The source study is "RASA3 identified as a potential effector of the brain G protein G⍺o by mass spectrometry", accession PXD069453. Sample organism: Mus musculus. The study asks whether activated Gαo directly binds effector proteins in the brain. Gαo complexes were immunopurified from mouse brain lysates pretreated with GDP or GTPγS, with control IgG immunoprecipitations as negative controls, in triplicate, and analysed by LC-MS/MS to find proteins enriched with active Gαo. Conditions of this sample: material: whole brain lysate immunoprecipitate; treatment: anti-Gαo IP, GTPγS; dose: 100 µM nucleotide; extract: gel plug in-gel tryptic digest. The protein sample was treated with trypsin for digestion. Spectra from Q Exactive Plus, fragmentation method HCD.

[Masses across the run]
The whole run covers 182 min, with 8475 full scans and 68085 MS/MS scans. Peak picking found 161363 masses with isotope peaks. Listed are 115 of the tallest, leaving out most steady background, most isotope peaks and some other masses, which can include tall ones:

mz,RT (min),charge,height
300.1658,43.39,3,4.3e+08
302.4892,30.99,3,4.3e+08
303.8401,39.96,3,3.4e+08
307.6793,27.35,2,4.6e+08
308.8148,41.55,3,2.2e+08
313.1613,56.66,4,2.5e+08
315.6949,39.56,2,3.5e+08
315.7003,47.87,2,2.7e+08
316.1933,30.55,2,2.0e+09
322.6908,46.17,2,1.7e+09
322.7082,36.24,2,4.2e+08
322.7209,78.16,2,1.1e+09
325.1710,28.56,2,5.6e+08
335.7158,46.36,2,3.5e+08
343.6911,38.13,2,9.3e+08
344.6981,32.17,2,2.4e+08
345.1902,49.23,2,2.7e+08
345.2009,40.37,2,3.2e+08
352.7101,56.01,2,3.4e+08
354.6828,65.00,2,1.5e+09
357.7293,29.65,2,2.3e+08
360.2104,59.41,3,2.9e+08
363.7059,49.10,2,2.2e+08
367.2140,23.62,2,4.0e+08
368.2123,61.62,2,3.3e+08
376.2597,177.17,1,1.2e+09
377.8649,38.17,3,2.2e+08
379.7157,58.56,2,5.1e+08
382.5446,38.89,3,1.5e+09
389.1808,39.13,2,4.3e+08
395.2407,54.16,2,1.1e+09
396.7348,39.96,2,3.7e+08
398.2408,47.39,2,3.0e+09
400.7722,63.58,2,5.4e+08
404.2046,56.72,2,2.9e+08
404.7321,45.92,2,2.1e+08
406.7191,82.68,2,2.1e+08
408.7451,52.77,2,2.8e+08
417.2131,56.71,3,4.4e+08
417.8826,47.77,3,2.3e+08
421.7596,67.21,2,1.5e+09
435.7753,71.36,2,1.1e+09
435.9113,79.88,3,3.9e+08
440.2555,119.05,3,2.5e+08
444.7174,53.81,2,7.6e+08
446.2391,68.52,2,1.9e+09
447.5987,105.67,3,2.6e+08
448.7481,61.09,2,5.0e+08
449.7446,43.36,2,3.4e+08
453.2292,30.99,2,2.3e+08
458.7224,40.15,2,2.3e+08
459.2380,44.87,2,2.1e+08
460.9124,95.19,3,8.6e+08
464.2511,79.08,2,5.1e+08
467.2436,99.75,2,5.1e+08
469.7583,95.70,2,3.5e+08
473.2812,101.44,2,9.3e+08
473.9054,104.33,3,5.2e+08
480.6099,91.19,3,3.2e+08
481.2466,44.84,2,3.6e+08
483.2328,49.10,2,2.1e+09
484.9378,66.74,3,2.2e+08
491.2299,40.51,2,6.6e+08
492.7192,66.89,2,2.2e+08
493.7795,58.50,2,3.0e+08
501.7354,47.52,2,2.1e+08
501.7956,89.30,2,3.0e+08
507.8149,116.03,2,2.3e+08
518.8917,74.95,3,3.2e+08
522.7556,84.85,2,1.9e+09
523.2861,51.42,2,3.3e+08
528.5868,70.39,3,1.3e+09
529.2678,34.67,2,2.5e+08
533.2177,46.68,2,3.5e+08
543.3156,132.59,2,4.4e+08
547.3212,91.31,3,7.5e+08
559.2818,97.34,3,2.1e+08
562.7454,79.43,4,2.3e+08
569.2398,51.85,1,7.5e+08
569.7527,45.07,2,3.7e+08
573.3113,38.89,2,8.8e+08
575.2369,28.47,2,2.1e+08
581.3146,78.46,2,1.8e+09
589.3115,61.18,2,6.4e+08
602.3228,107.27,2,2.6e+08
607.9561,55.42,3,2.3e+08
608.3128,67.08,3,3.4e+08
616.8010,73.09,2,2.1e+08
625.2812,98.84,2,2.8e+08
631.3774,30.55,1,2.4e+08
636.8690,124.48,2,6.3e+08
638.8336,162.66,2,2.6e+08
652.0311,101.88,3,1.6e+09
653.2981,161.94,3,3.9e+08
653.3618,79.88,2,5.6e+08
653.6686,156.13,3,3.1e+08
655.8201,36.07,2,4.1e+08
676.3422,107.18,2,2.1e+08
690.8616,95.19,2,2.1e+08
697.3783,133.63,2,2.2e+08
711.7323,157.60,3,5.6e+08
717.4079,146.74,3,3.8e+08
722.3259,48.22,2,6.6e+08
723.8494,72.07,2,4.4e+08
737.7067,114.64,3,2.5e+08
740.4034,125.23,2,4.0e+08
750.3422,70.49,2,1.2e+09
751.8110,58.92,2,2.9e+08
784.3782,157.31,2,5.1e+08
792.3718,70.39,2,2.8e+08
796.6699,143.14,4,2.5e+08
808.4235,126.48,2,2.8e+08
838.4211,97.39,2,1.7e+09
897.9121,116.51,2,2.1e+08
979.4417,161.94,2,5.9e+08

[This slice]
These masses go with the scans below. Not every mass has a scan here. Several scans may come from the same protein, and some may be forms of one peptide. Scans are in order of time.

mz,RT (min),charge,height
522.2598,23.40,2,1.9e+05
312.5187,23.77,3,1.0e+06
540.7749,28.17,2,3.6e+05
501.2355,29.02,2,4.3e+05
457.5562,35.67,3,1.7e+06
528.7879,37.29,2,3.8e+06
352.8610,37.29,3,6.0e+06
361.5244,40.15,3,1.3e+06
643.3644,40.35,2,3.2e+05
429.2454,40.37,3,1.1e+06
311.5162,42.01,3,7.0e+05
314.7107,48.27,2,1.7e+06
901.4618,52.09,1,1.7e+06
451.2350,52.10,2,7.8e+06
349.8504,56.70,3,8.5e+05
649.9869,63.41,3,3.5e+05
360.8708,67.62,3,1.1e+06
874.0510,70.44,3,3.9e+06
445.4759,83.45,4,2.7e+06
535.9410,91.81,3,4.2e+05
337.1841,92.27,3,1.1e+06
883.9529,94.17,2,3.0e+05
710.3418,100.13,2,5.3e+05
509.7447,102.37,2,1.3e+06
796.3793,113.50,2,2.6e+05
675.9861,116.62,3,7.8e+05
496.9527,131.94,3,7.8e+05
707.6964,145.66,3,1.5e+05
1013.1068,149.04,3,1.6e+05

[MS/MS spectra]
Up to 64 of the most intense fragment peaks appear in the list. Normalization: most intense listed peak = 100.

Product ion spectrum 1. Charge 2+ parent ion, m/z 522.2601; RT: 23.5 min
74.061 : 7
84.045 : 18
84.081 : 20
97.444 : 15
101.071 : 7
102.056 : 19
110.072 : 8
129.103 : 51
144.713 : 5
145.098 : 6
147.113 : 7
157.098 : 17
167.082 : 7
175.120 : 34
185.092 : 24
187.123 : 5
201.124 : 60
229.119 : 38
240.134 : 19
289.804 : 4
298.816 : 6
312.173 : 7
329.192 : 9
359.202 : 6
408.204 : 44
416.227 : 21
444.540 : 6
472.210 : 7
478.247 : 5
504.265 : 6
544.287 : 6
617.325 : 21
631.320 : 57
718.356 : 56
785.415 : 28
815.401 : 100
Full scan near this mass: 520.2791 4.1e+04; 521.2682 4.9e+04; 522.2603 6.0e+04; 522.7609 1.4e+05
Candidate: VEPSSQSPGR
Estimated confidence: 99%
Source protein: ELKS/Rab6-interacting/CAST family member 1 (Erc1, Q99MI1)
Fragment assignments: y8+ at 815.401, a2+ at 201.124, y6+ at 631.320, y7+ at 718.356, y8++ at 408.204, b2+ at 229.119, y1+ at 175.120, PS internal at 185.092, y4+ at 416.227, Imm-E at 102.056, Imm-E-H2O at 84.045, PS-CO internal at 157.098, y3+ at 329.192, Imm-Q at 101.071, PS-H2O internal at 167.082, y5+ at 544.287

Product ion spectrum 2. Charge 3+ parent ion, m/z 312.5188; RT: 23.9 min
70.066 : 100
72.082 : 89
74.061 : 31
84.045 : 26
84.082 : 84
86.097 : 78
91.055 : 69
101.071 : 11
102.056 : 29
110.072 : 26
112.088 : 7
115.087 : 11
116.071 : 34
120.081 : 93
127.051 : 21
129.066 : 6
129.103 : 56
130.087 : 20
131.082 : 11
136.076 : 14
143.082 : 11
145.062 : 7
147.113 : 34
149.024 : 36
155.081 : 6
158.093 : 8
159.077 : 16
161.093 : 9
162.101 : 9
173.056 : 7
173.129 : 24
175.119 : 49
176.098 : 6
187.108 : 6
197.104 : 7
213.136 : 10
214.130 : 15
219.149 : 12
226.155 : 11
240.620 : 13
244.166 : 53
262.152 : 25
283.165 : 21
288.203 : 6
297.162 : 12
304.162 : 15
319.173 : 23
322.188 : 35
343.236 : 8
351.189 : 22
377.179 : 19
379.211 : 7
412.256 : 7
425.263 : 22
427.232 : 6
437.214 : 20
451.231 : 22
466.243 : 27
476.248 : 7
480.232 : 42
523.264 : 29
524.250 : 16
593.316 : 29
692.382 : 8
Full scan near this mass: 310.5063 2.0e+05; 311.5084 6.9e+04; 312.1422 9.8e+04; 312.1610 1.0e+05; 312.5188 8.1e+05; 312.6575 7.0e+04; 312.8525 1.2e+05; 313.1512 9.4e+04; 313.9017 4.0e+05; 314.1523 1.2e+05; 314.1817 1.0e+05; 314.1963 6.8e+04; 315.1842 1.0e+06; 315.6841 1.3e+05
Candidate: GRHEIVPK
Estimated confidence: 99%
Source protein: Proteasome subunit alpha type-3 (Psma3, O70435)
Fragment assignments: Imm-P at 70.066, Imm-V at 72.082, Imm-K-NH3 at 84.082, Imm-L/I at 86.097, y1-H2O+ at 129.103, y2+ at 244.166, b4+ at 480.232, y1+ at 147.113, y1++ at 74.061, Imm-E at 102.056, b5+ at 593.316, Imm-E-H2O at 84.045, Imm-H at 110.072, b3+ at 351.189, y1-NH3+ at 130.087, b2+ at 214.130, b4++ at 240.620, b5++ at 297.162, y2-H2O+ at 226.155, b6+ at 692.382, y3+ at 343.236, b2-NH3+ at 197.104, Imm-R-NH3 at 112.088, b3++ at 176.098

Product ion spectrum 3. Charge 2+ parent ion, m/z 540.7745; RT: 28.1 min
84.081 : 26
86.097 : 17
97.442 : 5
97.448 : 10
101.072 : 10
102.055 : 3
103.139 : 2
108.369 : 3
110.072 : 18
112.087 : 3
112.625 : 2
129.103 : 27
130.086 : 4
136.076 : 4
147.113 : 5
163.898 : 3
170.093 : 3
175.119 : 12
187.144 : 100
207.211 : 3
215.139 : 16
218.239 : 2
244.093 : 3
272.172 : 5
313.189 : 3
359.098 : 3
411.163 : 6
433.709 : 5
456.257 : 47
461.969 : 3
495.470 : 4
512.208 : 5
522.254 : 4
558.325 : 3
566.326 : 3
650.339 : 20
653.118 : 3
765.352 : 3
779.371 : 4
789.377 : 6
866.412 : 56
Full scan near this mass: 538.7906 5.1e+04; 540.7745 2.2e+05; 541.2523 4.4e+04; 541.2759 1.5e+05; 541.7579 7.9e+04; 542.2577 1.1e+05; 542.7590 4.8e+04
Candidate: TISEGHPSPR
Estimated confidence: 99%
Source protein: Arylsulfatase B (Arsb, P50429)
Fragment assignments: a2+ at 187.144, y8+ at 866.412, y4+ at 456.257, y6+ at 650.339, Imm-H at 110.072, Imm-L/I at 86.097, b2+ at 215.139, y1+ at 175.119, SEGH internal at 411.163, y2+ at 272.172, y8++ at 433.709, Imm-E at 102.055, Imm-R-NH3 at 112.087

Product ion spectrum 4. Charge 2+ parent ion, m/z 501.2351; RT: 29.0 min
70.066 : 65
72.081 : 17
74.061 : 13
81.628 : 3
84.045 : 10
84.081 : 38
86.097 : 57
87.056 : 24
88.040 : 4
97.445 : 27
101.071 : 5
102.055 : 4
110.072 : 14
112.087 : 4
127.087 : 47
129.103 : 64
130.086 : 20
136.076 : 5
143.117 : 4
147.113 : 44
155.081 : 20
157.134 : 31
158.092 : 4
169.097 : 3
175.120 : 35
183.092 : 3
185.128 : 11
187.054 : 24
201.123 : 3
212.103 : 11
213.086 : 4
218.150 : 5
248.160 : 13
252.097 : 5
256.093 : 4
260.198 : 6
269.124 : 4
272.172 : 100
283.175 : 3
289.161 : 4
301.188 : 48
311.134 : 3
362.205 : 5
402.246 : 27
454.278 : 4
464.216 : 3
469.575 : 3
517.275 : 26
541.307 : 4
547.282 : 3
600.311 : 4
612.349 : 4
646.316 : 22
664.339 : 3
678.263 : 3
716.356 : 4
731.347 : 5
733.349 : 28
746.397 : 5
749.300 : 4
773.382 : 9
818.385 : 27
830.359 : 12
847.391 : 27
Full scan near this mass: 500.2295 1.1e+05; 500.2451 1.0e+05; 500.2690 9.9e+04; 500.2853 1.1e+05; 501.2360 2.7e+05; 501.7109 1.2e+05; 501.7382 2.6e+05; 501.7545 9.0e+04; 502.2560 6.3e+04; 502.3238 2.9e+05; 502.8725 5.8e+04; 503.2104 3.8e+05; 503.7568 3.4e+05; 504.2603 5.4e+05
Candidate: GPNSEDLNR
Estimated confidence: 99%
Source protein: Trafficking protein particle complex subunit 10 (Trappc10, Q3TLI0)
Fragment assignments: Imm-P at 70.066, Imm-L/I at 86.097, a2+ at 127.087, y1+ at 175.120, y6+ at 733.349, y7+ at 847.391, y3+ at 402.246, y4+ at 517.275, Imm-N at 87.056, y5+ at 646.316, b2+ at 155.081, y7-NH3+ at 830.359, Imm-E-H2O at 84.045, b3-NH3+ at 252.097, y1-NH3+ at 158.092, Imm-R-NH3 at 112.087, Imm-D at 88.040, b3+ at 269.124, y2+ at 289.161, Imm-E at 102.055, y8-NH3++ at 464.216

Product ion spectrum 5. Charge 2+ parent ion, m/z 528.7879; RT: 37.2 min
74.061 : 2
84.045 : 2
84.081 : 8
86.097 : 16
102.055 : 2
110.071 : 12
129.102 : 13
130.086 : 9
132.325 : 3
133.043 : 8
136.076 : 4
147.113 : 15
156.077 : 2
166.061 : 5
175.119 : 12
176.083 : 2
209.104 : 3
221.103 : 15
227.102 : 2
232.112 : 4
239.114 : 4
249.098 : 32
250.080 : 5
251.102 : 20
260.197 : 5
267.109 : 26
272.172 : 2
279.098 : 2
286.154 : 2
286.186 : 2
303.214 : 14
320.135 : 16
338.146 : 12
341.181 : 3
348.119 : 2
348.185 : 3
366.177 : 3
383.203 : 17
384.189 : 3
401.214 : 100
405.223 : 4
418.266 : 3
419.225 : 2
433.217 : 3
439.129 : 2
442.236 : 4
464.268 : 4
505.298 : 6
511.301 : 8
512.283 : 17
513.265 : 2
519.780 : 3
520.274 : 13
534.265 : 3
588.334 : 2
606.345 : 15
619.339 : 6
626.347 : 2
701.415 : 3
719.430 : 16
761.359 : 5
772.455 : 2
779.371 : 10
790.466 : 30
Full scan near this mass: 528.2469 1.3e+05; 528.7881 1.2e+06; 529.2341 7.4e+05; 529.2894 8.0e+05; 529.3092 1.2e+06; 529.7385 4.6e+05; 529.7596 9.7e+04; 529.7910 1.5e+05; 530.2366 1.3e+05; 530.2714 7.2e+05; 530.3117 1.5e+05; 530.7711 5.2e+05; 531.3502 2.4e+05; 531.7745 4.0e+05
Candidate: EHALTSGTIK
Estimated confidence: 99%
Source protein: Elongin-C (Eloc, P83940)
Fragment assignments: b2-H2O+ at 249.098, y8+ at 790.466, b2+ at 267.109, Imm-L/I at 86.097, b3-H2O+ at 320.135, y7+ at 719.430, y1+ at 147.113, y6+ at 606.345, parent-NH3++ at 520.274, y1-H2O+ at 129.102, Imm-H at 110.071, b3+ at 338.146, b8-H2O+ at 779.371, y1-NH3+ at 130.086, Imm-K-NH3 at 84.081, y5+ at 505.298, y2+ at 260.197, a2+ at 239.114, y9++ at 464.268, parent-H2O++ at 519.780, b5-H2O+ at 534.265, HA internal at 209.104, b4-H2O+ at 433.217, y4+ at 418.266, y7-H2O+ at 701.415, Imm-E-H2O at 84.045, Imm-T at 74.061, y8-H2O+ at 772.455, a1+ at 102.055, y6-H2O+ at 588.334

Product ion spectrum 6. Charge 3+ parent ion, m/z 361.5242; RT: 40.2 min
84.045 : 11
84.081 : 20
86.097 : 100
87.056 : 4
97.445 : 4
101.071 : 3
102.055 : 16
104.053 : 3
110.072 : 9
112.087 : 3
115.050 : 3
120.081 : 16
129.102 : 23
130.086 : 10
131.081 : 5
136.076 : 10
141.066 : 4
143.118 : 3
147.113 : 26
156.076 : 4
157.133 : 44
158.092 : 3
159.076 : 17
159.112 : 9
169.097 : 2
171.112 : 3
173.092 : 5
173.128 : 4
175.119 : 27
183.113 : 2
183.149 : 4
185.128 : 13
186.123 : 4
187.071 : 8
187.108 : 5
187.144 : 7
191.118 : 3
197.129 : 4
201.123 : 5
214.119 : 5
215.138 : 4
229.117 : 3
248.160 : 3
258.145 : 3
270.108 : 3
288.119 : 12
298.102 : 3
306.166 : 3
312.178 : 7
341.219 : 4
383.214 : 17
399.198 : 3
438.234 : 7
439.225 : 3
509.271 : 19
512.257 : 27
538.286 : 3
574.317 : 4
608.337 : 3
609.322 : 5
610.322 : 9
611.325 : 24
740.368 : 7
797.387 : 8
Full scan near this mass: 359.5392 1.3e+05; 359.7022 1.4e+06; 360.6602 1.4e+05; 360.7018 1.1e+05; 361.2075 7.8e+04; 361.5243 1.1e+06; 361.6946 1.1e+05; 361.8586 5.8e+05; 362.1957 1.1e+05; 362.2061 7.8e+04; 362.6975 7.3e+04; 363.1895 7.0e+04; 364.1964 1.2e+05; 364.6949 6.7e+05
Candidate: ALTGEVEAHR
Estimated confidence: 99%
Source protein: Spectrin beta chain (Sptbn4, E9PX29)
Fragment assignments: Imm-L/I at 86.097, a2+ at 157.133, y4+ at 512.257, y1+ at 175.119, y5+ at 611.325, TG internal at 159.076, y3+ at 383.214, Imm-E at 102.055, b2+ at 185.128, TGE internal at 288.119, Imm-E-H2O at 84.045, Imm-H at 110.072, GE internal at 187.071, y7+ at 797.387, LT-CO internal at 187.144, y6+ at 740.368, y2+ at 312.178, EV-CO internal at 201.123, TG-CO internal at 131.081, LT-H2O internal at 197.129, LT internal at 215.138, TG-H2O internal at 141.066, TGE-H2O internal at 270.108, y5++ at 306.166, y1-NH3+ at 158.092, y7++ at 399.198, Imm-R-NH3 at 112.087, EV internal at 229.117

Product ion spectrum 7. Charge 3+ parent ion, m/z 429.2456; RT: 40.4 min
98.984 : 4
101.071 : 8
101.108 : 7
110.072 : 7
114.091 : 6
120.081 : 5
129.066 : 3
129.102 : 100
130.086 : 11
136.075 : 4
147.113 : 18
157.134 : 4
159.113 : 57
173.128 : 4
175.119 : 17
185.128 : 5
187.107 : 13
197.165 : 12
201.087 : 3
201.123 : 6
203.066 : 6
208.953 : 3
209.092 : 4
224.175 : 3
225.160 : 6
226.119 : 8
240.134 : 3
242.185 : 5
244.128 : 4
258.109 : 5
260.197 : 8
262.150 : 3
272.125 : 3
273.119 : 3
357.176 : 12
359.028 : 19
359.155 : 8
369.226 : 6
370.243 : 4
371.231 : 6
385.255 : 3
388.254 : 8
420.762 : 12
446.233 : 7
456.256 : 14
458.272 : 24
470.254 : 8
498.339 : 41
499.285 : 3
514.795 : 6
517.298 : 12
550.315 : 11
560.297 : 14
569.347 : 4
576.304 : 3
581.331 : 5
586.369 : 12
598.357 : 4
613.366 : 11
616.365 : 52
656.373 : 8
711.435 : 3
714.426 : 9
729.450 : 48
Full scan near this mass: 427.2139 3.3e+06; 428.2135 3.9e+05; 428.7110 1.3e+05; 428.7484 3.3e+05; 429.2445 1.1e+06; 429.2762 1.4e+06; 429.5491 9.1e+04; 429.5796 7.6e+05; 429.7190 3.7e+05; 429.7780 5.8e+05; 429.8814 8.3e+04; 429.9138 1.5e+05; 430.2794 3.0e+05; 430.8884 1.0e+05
Candidate: SVAGGSLQKPVSR
Estimated confidence: 99%
Source protein: Proline rich 36 (Prr36, E9PV26)
Fragment assignments: a2+ at 159.113, y4+ at 458.272, y1+ at 175.119, b2+ at 187.107, y5+ at 586.369, y11++ at 550.315, y6+ at 714.426, Imm-Q at 101.071, Imm-K at 101.108, y10++ at 514.795, LQK internal at 370.243, b3-H2O+ at 240.134, AGGS internal at 273.119, y2+ at 262.150
Likely interfering peptide: KLVEQLK (2+), giving y1+ at 147.113, b2+ at 242.185, y2+ at 260.197, y3+ at 388.254, y4+ at 517.298, b5+ at 598.357, y5+ at 616.365, b6+ at 711.435, y6+ at 729.450

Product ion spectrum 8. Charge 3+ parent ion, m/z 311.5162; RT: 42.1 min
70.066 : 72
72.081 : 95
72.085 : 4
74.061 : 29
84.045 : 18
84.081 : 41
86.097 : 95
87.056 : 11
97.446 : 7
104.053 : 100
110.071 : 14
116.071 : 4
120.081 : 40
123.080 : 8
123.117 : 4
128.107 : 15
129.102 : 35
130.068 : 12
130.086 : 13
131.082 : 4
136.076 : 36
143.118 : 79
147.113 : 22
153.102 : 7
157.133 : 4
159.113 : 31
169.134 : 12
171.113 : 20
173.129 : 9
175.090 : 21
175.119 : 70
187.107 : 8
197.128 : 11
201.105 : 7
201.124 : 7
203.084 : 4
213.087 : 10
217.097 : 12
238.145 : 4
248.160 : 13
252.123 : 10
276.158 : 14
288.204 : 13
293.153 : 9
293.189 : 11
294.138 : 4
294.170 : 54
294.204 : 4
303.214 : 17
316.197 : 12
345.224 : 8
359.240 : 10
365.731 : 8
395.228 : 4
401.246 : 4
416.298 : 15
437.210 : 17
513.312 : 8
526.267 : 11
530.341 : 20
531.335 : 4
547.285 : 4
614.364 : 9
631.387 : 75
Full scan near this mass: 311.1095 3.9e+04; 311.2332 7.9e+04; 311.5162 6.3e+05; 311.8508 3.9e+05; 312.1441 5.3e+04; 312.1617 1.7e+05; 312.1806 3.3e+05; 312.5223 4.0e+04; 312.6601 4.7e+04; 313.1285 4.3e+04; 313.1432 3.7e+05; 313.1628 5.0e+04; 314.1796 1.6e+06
Candidate: MAVTNLKR
Estimated confidence: 99%
Source protein: Exocyst complex component 2 (Exoc2, Q9D4H1)
Fragment assignments: Imm-M at 104.053, Imm-V at 72.081, Imm-L/I at 86.097, AV-CO internal at 143.118, y5+ at 631.387, y1+ at 175.119, Imm-K-NH3 at 84.081, Imm-T at 74.061, a2+ at 175.090, y4+ at 530.341, AV internal at 171.113, y2+ at 303.214, y3+ at 416.298, y5++ at 316.197, Imm-N at 87.056, VT-CO internal at 173.129, y5-NH3+ at 614.364, y6++ at 365.731, y4-NH3+ at 513.312, VT internal at 201.124, y7++ at 401.246, b2+ at 203.084

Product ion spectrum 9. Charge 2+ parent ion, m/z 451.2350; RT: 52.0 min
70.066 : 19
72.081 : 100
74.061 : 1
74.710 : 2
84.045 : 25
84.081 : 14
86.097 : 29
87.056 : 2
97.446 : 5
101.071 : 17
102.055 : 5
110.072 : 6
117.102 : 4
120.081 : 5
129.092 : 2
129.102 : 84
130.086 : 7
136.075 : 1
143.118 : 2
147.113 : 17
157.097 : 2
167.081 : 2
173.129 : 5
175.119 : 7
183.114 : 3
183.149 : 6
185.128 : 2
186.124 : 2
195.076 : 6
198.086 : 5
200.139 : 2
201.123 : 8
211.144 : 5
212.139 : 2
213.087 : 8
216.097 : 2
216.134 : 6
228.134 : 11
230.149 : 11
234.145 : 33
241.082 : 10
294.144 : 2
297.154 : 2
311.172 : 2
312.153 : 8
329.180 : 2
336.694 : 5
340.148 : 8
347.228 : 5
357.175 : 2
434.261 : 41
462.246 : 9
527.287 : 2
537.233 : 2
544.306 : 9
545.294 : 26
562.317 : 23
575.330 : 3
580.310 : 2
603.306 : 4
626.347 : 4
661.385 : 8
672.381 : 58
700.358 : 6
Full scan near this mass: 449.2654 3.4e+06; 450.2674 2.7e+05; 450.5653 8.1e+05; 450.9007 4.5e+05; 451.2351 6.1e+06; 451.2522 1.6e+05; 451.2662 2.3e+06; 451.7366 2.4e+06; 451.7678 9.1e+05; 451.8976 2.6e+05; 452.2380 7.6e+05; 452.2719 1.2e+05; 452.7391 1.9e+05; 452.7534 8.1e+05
Candidate: [Gln->pyro-Glu]-QEVQSLSK
Estimated confidence: 99%
Source protein: Dihydropyrimidinase-related protein 3 (Dpysl3, Q62188)
Fragment assignments: Imm-V at 72.081, y1-H2O+ at 129.102, y4+ at 434.261, y2+ at 234.145, Imm-L/I at 86.097, y5-NH3+ at 545.294, a1+ at 84.045, y5+ at 562.317, y1+ at 147.113, Imm-Q at 101.071, Imm-K-NH3 at 84.081, VQ internal at 228.134, b2+ at 241.082, y5-H2O+ at 544.306, a2+ at 213.087, a3+ at 312.153, y6+ at 661.385, b3+ at 340.148, SL internal at 201.123, y1-NH3+ at 130.086, y2-H2O+ at 216.134, y3+ at 347.228, SL-CO internal at 173.129, Imm-E at 102.055, QS-H2O internal at 198.086, SL-H2O internal at 183.114, VQ-CO internal at 200.139, QSL-H2O internal at 311.172, b5-H2O+ at 537.233, EVQ internal at 357.175, QS internal at 216.097, QSL internal at 329.180

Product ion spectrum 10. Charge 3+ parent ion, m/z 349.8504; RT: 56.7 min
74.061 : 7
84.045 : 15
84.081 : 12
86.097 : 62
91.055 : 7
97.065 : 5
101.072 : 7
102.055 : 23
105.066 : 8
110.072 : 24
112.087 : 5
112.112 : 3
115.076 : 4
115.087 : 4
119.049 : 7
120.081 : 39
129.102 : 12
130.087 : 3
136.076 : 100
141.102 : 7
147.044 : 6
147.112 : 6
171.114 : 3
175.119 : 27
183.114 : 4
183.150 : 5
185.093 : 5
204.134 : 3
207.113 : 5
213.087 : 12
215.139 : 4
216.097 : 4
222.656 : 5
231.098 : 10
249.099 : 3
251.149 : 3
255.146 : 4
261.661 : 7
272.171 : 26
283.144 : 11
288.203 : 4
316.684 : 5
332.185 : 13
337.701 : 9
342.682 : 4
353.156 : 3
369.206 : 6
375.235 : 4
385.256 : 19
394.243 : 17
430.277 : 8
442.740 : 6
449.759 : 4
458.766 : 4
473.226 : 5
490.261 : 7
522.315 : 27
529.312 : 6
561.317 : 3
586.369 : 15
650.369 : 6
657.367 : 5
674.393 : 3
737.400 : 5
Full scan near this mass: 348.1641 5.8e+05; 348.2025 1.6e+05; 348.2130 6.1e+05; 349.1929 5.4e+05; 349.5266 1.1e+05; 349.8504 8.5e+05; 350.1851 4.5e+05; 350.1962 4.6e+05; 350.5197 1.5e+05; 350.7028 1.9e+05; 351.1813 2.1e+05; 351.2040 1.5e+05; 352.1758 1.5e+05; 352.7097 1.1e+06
Candidate: YFSQHLPR
Estimated confidence: 99%
Source protein: F-box/LRR-repeat protein 16 (Fbxl16, A2RT62)
Fragment assignments: Imm-Y at 136.076, Imm-L/I at 86.097, Imm-F at 120.081, y1+ at 175.119, y4+ at 522.315, y2+ at 272.171, Imm-H at 110.072, y3+ at 385.256, Imm-Q-NH3 at 84.045, a2+ at 283.144, Imm-Q at 101.072, y4++ at 261.661, y6++ at 369.206, y5+ at 650.369, y7++ at 442.740, y6+ at 737.400, Imm-R-NH3 at 112.087, y2-NH3+ at 255.146, SQ internal at 216.097, SQH internal at 353.156, HL internal at 251.149

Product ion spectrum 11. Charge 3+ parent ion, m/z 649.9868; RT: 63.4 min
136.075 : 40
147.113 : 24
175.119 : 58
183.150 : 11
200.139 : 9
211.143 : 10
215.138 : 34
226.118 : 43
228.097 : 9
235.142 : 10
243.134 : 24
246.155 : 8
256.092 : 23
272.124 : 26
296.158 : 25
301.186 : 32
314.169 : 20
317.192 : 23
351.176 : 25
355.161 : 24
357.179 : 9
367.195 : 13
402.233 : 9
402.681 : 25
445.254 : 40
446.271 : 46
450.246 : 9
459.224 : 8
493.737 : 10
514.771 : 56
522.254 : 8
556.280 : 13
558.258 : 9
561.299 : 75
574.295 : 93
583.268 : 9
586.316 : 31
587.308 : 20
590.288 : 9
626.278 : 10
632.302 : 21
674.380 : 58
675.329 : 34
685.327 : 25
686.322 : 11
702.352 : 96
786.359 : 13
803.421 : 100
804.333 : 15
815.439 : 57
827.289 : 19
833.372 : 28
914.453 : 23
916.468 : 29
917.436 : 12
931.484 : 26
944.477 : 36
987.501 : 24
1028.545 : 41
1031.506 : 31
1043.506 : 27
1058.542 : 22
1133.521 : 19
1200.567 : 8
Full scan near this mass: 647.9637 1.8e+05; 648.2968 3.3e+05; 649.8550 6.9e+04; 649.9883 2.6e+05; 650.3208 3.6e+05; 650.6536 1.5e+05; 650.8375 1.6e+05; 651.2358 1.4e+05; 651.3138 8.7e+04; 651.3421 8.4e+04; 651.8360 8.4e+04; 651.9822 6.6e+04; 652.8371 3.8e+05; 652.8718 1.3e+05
Candidate: VNHVHGC[Carbamidomethyl]LSELQEQAAR
Estimated confidence: 99%
Source protein: Spectrin beta chain (Sptbn4, E9PX29)
Fragment assignments: y6+ at 702.352, y5+ at 574.295, y1+ at 175.119, y7+ at 815.439, y4+ at 445.254, y8+ at 944.477, y9+ at 1031.506, y6-NH3+ at 685.327, b3+ at 351.176, b7++ at 402.681, y3+ at 317.192, b5+ at 587.308, b10+ at 1133.521, y5-H2O+ at 556.280, b8+ at 917.436, b9-H2O++ at 493.737, b4+ at 450.246, b10-H2O++ at 558.258, y2+ at 246.155, b8++ at 459.224

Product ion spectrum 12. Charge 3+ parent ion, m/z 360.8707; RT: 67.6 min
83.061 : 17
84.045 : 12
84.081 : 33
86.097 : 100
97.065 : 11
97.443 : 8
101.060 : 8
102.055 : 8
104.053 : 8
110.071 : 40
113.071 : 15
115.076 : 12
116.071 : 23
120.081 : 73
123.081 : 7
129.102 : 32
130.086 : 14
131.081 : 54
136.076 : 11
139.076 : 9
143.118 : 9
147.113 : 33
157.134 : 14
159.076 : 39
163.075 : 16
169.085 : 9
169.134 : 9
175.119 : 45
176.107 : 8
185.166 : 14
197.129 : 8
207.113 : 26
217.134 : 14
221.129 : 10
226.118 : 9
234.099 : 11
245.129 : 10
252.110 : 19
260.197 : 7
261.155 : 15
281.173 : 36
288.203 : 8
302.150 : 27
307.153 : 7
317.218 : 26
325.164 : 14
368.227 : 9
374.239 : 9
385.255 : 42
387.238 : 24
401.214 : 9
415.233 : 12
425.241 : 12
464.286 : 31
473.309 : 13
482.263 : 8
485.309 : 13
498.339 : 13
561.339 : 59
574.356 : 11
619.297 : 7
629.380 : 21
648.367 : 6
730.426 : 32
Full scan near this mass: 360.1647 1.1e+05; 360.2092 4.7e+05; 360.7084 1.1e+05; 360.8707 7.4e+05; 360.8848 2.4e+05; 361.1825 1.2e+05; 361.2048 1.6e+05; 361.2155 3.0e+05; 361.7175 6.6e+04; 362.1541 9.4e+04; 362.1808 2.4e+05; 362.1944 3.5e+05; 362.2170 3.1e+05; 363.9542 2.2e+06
Candidate: VGGHTMLPIR
Estimated confidence: 99%
Source protein: BDNF/NT-3 growth factors receptor (Ntrk2, P15209) (or a close relative)
Fragment assignments: Imm-L/I at 86.097, y1+ at 175.119, y3+ at 385.255, Imm-H at 110.071, a2+ at 129.102, y6+ at 730.426, y5+ at 629.380, GGH internal at 252.110, y4+ at 498.339, y7-H2O++ at 425.241, y3-NH3+ at 368.227, y9-H2O++ at 482.263, y2+ at 288.203, Imm-M at 104.053

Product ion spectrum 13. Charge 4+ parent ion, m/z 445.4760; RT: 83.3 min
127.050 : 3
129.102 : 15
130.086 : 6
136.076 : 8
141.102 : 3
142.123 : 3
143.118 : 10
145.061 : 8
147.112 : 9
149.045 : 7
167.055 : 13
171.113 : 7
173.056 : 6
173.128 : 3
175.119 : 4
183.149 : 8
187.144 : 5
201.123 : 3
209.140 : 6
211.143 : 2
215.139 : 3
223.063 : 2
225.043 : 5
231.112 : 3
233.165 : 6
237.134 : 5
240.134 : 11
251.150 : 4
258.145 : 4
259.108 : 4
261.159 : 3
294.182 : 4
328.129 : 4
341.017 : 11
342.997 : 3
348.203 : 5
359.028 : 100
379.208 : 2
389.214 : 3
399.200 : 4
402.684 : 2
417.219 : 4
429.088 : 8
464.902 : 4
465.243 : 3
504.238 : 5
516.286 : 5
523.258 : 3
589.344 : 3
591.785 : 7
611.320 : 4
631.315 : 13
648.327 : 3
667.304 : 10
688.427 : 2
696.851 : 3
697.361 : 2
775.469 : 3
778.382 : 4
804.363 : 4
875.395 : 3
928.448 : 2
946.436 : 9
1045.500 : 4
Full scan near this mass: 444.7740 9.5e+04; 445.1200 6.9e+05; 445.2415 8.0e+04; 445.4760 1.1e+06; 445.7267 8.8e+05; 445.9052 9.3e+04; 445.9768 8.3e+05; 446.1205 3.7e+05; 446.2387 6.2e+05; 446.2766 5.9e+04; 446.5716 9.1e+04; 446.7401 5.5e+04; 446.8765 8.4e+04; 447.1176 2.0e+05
Candidate: no reliable match

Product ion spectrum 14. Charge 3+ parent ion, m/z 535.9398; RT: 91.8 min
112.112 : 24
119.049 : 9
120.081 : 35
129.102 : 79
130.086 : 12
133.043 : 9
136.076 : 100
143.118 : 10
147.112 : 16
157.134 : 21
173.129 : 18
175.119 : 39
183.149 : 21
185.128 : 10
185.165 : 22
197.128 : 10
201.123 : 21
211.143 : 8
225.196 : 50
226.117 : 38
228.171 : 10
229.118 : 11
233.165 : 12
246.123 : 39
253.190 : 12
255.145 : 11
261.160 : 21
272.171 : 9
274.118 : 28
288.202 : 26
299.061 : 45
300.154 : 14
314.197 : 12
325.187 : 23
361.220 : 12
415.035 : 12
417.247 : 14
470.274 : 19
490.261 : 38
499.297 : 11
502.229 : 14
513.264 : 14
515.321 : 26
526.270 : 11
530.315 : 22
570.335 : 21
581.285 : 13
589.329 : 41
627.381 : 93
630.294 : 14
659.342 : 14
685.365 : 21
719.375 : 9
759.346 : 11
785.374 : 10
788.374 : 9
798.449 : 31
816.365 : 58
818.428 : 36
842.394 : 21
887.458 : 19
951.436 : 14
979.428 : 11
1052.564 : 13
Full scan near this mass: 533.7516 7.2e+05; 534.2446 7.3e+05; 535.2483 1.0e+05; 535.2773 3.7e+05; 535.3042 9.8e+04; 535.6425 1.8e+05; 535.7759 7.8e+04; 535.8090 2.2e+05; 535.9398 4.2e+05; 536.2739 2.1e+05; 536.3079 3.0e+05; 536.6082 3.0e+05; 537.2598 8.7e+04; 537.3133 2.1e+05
Candidate: RELAC[Carbamidomethyl]EGYPIELR
Estimated confidence: 99%
Source protein: Adhesion G protein-coupled receptor L1 (Adgrl1, Q80TR1)
Fragment assignments: Imm-Y at 136.076, y5+ at 627.381, b7+ at 816.365, y1+ at 175.119, y2+ at 288.202, b4+ at 470.274, a8+ at 951.436, b5+ at 630.294, y3+ at 417.247, y5++ at 314.197, b8+ at 979.428, b6+ at 759.346, Imm-C(cam) at 133.043, a7+ at 788.374

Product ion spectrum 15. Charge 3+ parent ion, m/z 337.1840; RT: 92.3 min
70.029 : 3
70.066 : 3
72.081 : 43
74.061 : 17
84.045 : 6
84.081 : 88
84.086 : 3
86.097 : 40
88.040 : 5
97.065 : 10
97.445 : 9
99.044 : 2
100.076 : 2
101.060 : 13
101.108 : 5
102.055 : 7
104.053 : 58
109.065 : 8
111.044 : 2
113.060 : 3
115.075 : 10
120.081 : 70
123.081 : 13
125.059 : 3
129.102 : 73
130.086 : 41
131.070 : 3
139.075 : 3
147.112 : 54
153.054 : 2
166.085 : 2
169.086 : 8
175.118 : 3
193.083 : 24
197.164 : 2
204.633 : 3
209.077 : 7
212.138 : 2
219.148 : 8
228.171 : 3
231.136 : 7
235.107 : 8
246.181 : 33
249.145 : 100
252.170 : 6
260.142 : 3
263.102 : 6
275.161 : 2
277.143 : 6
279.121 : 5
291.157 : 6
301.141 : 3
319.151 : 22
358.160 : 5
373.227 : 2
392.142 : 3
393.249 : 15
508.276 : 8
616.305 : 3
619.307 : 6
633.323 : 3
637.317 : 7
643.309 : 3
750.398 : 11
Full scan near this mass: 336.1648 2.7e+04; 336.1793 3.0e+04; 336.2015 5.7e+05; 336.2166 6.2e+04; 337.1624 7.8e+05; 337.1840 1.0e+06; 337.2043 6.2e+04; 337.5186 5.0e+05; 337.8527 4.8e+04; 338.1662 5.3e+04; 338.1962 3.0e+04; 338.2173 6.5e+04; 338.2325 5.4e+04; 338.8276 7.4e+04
Candidate: MKLEDFVK
Estimated confidence: 99%
Source protein: IQ motif and SEC7 domain-containing protein 1 (Iqsec1, Q8R0S2)
Fragment assignments: Imm-K-NH3 at 84.081, y1-H2O+ at 129.102, Imm-F at 120.081, Imm-M at 104.053, y1+ at 147.112, Imm-V at 72.081, y1-NH3+ at 130.086, Imm-L/I at 86.097, y2+ at 246.181, y1++ at 74.061, y3+ at 393.249, y6+ at 750.398, y4+ at 508.276, DF-CO internal at 235.107, y5+ at 637.317, Imm-E at 102.055, DF internal at 263.102, Imm-E-H2O at 84.045, y5-H2O+ at 619.307, Imm-D at 88.040, LED internal at 358.160, Imm-K at 101.108, y2-H2O+ at 228.171, b2+ at 260.142, EDF internal at 392.142, b3+ at 373.227

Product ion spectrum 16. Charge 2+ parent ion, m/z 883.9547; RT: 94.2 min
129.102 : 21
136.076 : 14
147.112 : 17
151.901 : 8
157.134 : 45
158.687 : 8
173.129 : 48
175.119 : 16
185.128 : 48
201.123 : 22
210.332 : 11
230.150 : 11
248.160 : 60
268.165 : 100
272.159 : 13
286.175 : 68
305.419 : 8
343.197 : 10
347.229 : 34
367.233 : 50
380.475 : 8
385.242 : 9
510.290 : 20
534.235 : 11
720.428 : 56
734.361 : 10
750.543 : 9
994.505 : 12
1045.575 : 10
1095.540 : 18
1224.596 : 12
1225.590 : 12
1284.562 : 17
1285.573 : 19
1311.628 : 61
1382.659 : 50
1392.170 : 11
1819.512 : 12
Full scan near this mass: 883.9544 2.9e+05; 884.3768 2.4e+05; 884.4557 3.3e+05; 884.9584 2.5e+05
Candidate: AITVASQ[Deamidated]TNC[Carbamidomethyl]PLYVTK
Estimated confidence: 99%
Source protein: Dihydropyrimidinase-related protein 3 (Dpysl3, Q62188)
Fragment assignments: b3-H2O+ at 268.165, b3+ at 286.175, y11+ at 1311.628, y2+ at 248.160, y6+ at 720.428, b4-H2O+ at 367.233, y12+ at 1382.659, b2+ at 185.128, TV-CO internal at 173.129, a2+ at 157.134, y3+ at 347.229, TV internal at 201.123, y1-H2O+ at 129.102, y4+ at 510.290, y9+ at 1095.540, y1+ at 147.112, Imm-Y at 136.076, TVA internal at 272.159, y10+ isotope at 1225.590, y8+ at 994.505, y10+ at 1224.596, y2-H2O+ at 230.150, C[Carbamidomethyl]PLY internal at 534.235, b4+ at 385.242

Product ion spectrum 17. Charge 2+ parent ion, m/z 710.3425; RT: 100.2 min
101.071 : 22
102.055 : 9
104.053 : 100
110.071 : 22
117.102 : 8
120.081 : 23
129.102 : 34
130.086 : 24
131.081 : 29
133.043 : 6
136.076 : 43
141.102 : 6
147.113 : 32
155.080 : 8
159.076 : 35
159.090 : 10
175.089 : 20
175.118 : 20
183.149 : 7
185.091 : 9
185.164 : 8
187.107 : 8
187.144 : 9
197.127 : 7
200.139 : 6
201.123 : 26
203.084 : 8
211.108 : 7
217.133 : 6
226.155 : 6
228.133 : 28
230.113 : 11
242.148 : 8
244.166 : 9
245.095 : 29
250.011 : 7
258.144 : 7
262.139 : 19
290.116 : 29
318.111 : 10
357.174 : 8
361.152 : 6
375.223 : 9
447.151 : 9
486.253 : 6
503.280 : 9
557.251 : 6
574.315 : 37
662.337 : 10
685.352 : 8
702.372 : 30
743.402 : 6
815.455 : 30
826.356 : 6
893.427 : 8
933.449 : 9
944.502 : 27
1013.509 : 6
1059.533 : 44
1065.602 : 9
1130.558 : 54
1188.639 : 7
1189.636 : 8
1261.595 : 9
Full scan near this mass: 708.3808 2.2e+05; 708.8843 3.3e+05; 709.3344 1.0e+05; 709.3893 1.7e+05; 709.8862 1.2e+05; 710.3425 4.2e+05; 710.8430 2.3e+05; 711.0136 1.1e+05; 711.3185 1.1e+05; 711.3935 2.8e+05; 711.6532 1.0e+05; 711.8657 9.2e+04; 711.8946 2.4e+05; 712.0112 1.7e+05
Candidate: SAMADEIQAQLDK
Estimated confidence: 99%
Source protein: Spectrin beta chain (Sptbn4, E9PX29)
Fragment assignments: Imm-M at 104.053, y10+ at 1130.558, y9+ at 1059.533, y5+ at 574.315, b2+ at 159.076, y1-H2O+ at 129.102, y1+ at 147.113, y6+ at 702.372, y7+ at 815.455, b3+ at 290.116, a2+ at 131.081, y8+ at 944.502, y1-NH3+ at 130.086, Imm-Q at 101.071, AM-CO internal at 175.089, y2+ at 262.139, MAD internal at 318.111, y4+ at 503.280, y3+ at 375.223, MADE internal at 447.151, y11+ at 1261.595, Imm-E at 102.055, y6-NH3+ at 685.352, AM internal at 203.084, QLD internal at 357.174, IQ internal at 242.148, y4-NH3+ at 486.253, b4+ at 361.152

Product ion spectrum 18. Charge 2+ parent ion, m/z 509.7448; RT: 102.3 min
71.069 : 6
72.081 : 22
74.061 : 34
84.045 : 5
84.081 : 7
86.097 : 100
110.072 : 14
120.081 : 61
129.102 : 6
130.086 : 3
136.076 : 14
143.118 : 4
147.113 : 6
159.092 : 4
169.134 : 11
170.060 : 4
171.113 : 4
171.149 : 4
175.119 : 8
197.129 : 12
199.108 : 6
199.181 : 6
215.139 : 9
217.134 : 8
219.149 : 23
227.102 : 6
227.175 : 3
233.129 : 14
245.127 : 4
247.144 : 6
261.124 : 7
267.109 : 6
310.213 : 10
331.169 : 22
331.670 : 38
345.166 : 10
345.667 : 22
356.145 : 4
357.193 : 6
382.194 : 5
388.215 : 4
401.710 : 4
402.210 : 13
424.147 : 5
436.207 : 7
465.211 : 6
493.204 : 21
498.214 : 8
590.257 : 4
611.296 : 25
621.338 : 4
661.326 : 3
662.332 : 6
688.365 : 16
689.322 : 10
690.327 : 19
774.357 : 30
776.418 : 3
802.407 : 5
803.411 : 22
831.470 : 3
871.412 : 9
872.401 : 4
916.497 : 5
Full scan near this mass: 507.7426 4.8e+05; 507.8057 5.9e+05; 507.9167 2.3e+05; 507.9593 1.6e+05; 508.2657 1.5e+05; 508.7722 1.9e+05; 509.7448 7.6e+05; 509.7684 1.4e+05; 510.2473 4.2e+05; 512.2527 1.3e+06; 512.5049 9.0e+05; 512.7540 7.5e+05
Candidate: FPYLC[Carbamidomethyl]YR
Estimated confidence: 99%
Source protein: Sodium- and chloride-dependent glycine transporter 1 (Slc6a9, P28571)
Fragment assignments: Imm-L/I at 86.097, Imm-F at 120.081, y5+ at 774.357, y4+ at 611.296, Imm-Y at 136.076, y6+ at 871.412, a2+ at 217.134, y3+ at 498.214, y1+ at 175.119, y6++ at 436.207, b2+ at 245.127

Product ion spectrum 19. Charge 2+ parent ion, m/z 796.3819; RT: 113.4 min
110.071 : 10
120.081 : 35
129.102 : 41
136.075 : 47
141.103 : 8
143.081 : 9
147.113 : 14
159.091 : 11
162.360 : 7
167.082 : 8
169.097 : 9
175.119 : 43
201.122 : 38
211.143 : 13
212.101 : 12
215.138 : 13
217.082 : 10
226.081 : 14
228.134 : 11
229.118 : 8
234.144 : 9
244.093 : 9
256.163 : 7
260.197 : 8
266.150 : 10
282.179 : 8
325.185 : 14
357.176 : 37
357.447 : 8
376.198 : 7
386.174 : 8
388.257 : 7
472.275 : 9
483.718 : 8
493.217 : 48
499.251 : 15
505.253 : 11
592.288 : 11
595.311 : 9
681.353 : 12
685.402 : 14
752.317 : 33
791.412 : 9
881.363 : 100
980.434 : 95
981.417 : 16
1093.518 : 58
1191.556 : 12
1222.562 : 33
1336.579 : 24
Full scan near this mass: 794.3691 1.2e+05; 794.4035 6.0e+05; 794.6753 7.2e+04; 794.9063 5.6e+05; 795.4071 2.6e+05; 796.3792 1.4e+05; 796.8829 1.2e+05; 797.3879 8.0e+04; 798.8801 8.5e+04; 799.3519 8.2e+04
Candidate: AALNELVEC[Carbamidomethyl]VGC[Carbamidomethyl]TR
Estimated confidence: 99%
Source protein: Serine/threonine-protein phosphatase 2A 56 kDa regulatory subunit beta isoform (Ppp2r5b, Q6PD28)
Fragment assignments: y7+ at 881.363, y8+ at 980.434, y9+ at 1093.518, y4+ at 493.217, y1+ at 175.119, VE-CO internal at 201.122, LNE internal at 357.176, y6+ at 752.317, y10+ at 1222.562, y11+ at 1336.579, b5+ at 499.251, NE-H2O internal at 226.081, y5+ at 592.288, LN internal at 228.134, b6-NH3+ at 595.311, NE internal at 244.093, b2+ at 143.081, VE internal at 229.118, b3+ at 256.163

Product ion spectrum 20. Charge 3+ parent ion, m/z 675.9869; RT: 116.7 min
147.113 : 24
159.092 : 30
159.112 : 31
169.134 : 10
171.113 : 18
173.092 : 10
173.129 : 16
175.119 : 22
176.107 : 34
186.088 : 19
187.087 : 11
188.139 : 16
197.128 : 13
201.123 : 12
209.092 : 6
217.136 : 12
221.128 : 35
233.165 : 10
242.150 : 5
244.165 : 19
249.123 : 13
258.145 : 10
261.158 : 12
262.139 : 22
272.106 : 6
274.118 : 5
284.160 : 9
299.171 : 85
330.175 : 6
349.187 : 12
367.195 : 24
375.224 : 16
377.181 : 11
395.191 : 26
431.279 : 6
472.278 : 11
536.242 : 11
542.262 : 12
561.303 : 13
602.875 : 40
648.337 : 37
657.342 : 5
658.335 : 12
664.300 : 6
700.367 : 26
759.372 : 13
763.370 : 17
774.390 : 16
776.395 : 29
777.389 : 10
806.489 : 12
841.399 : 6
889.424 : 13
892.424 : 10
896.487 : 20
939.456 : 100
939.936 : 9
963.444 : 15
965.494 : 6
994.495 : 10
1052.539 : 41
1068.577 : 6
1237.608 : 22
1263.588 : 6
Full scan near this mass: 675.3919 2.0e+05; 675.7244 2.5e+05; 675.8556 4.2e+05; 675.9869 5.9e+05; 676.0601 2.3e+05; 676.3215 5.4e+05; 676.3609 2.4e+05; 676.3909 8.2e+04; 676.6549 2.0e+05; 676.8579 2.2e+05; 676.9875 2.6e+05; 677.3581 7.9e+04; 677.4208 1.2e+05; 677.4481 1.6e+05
Candidate: FTDDLRESVAEVQEMEK
Estimated confidence: 99%
Source protein: IQ motif and SEC7 domain-containing protein 1 (Iqsec1, Q8R0S2)
Fragment assignments: a2+ at 221.128, y1+ at 147.113, y6+ at 763.370, y13++ at 774.390, y8+ at 963.444, y15++ at 889.424, b2+ at 249.123, y4+ at 536.242, y2-H2O+ at 258.145, y7+ at 892.424, y16++ at 939.936, y5+ at 664.300, b11+ at 1263.588

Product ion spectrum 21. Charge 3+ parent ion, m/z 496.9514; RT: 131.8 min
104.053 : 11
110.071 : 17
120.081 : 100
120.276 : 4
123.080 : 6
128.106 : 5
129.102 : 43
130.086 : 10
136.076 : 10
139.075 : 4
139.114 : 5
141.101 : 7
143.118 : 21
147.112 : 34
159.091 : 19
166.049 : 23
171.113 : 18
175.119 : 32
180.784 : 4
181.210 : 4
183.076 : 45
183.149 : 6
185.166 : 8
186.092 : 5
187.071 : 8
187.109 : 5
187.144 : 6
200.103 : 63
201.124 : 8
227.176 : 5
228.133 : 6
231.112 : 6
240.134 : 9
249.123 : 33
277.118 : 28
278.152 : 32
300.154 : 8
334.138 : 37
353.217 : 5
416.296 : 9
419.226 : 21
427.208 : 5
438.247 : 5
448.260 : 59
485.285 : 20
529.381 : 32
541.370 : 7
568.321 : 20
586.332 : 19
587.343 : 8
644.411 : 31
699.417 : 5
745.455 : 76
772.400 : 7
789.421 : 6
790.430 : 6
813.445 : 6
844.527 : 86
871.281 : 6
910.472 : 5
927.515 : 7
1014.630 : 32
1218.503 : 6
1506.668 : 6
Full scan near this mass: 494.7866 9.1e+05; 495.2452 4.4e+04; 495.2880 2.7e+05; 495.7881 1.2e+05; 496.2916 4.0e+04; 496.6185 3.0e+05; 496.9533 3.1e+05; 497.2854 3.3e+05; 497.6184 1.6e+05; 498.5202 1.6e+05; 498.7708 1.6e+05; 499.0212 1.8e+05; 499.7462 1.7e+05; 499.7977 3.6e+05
Candidate: unassigned

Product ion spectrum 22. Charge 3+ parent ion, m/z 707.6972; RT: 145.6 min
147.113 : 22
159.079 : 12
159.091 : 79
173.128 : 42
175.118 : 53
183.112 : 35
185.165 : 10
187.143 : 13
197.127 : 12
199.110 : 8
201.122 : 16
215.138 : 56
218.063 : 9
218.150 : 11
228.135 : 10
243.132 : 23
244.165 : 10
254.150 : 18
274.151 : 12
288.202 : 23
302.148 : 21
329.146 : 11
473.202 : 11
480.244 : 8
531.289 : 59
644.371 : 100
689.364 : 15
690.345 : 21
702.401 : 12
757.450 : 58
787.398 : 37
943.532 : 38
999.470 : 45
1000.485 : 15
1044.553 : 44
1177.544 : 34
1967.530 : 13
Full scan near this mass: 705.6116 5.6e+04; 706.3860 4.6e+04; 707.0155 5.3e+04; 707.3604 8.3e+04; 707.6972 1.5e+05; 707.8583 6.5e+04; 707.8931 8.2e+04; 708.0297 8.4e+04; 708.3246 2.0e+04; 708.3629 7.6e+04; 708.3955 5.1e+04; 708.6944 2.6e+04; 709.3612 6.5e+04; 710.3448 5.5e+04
Candidate: unidentified

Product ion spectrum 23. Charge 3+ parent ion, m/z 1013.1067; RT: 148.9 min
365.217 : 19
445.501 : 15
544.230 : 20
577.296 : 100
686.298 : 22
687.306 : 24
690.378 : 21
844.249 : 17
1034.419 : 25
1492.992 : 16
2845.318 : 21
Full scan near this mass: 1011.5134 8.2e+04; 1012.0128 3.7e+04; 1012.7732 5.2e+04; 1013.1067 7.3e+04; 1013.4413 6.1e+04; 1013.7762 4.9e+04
Candidate: TDDKIC[Carbamidomethyl]DADPFQM[Oxidation]ENVQC[Carbamidomethyl]YLPDAFK picked at isotope +1
Estimated confidence: 50%
Also possible: TDDKIC[Carbamidomethyl]DADP[Oxidation]FQMENVQC[Carbamidomethyl]YLPDAFK picked at isotope +1 [5%]
Source protein: Adhesion G protein-coupled receptor L1 (Adgrl1, Q80TR1), if the peptide is right
Fragment assignments under the best match: y5+ at 577.296, b9+ at 1034.419, y6+ at 690.378, y3+ at 365.217

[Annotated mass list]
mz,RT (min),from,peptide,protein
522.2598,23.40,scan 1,VEPSSQSPGR,Erc1
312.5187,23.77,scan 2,GRHEIVPK,Psma3
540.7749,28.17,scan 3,TISEGHPSPR,Arsb
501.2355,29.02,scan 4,GPNSEDLNR,Trappc10
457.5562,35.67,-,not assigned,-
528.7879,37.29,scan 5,EHALTSGTIK,Eloc
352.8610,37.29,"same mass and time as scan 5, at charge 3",EHALTSGTIK,Eloc
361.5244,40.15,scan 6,ALTGEVEAHR,Sptbn4
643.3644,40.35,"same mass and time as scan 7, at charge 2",SVAGGSLQKPVSR,Prr36
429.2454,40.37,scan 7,SVAGGSLQKPVSR,Prr36
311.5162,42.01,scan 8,MAVTNLKR,Exoc2
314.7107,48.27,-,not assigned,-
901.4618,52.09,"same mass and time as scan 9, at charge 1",[Gln->pyro-Glu]-QEVQSLSK,Dpysl3
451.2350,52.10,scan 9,[Gln->pyro-Glu]-QEVQSLSK,Dpysl3
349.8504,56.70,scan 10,YFSQHLPR,Fbxl16
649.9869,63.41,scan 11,VNHVHGC[Carbamidomethyl]LSELQEQAAR,Sptbn4
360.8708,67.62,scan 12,VGGHTMLPIR,Ntrk2 (or a close relative)
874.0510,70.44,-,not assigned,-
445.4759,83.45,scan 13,not assigned,-
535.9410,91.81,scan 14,RELAC[Carbamidomethyl]EGYPIELR,Adgrl1
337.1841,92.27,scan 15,MKLEDFVK,Iqsec1
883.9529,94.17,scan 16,AITVASQ[Deamidated]TNC[Carbamidomethyl]PLYVTK,Dpysl3
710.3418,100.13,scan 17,SAMADEIQAQLDK,Sptbn4
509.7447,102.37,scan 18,FPYLC[Carbamidomethyl]YR,Slc6a9
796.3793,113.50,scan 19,AALNELVEC[Carbamidomethyl]VGC[Carbamidomethyl]TR,Ppp2r5b
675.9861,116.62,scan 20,FTDDLRESVAEVQEMEK,Iqsec1
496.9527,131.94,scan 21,not assigned,-
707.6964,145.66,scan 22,not assigned,-
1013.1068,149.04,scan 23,TDDKIC[Carbamidomethyl]DADPFQM[Oxidation]ENVQC[Carbamidomethyl]YLPDAFK picked at isotope +1 (uncertain),"Adgrl1, if the peptide is right"

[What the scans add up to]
- Scans 6, 11 and 17: 3 peptides of Spectrin beta chain (Sptbn4, E9PX29). These scans cover residues 620-636, 813-822 and 2009-2021 of its 2561 residues.
- Scans 9 and 16: 2 peptides of Dihydropyrimidinase-related protein 3 (Dpysl3, Q62188). These scans cover residues 150-157 and 239-254 of its 570 residues.
- Scans 15 and 20: 2 peptides of IQ motif and SEC7 domain-containing protein 1 (Iqsec1, Q8R0S2). These scans cover residues 675-682 and 851-867 of its 961 residues.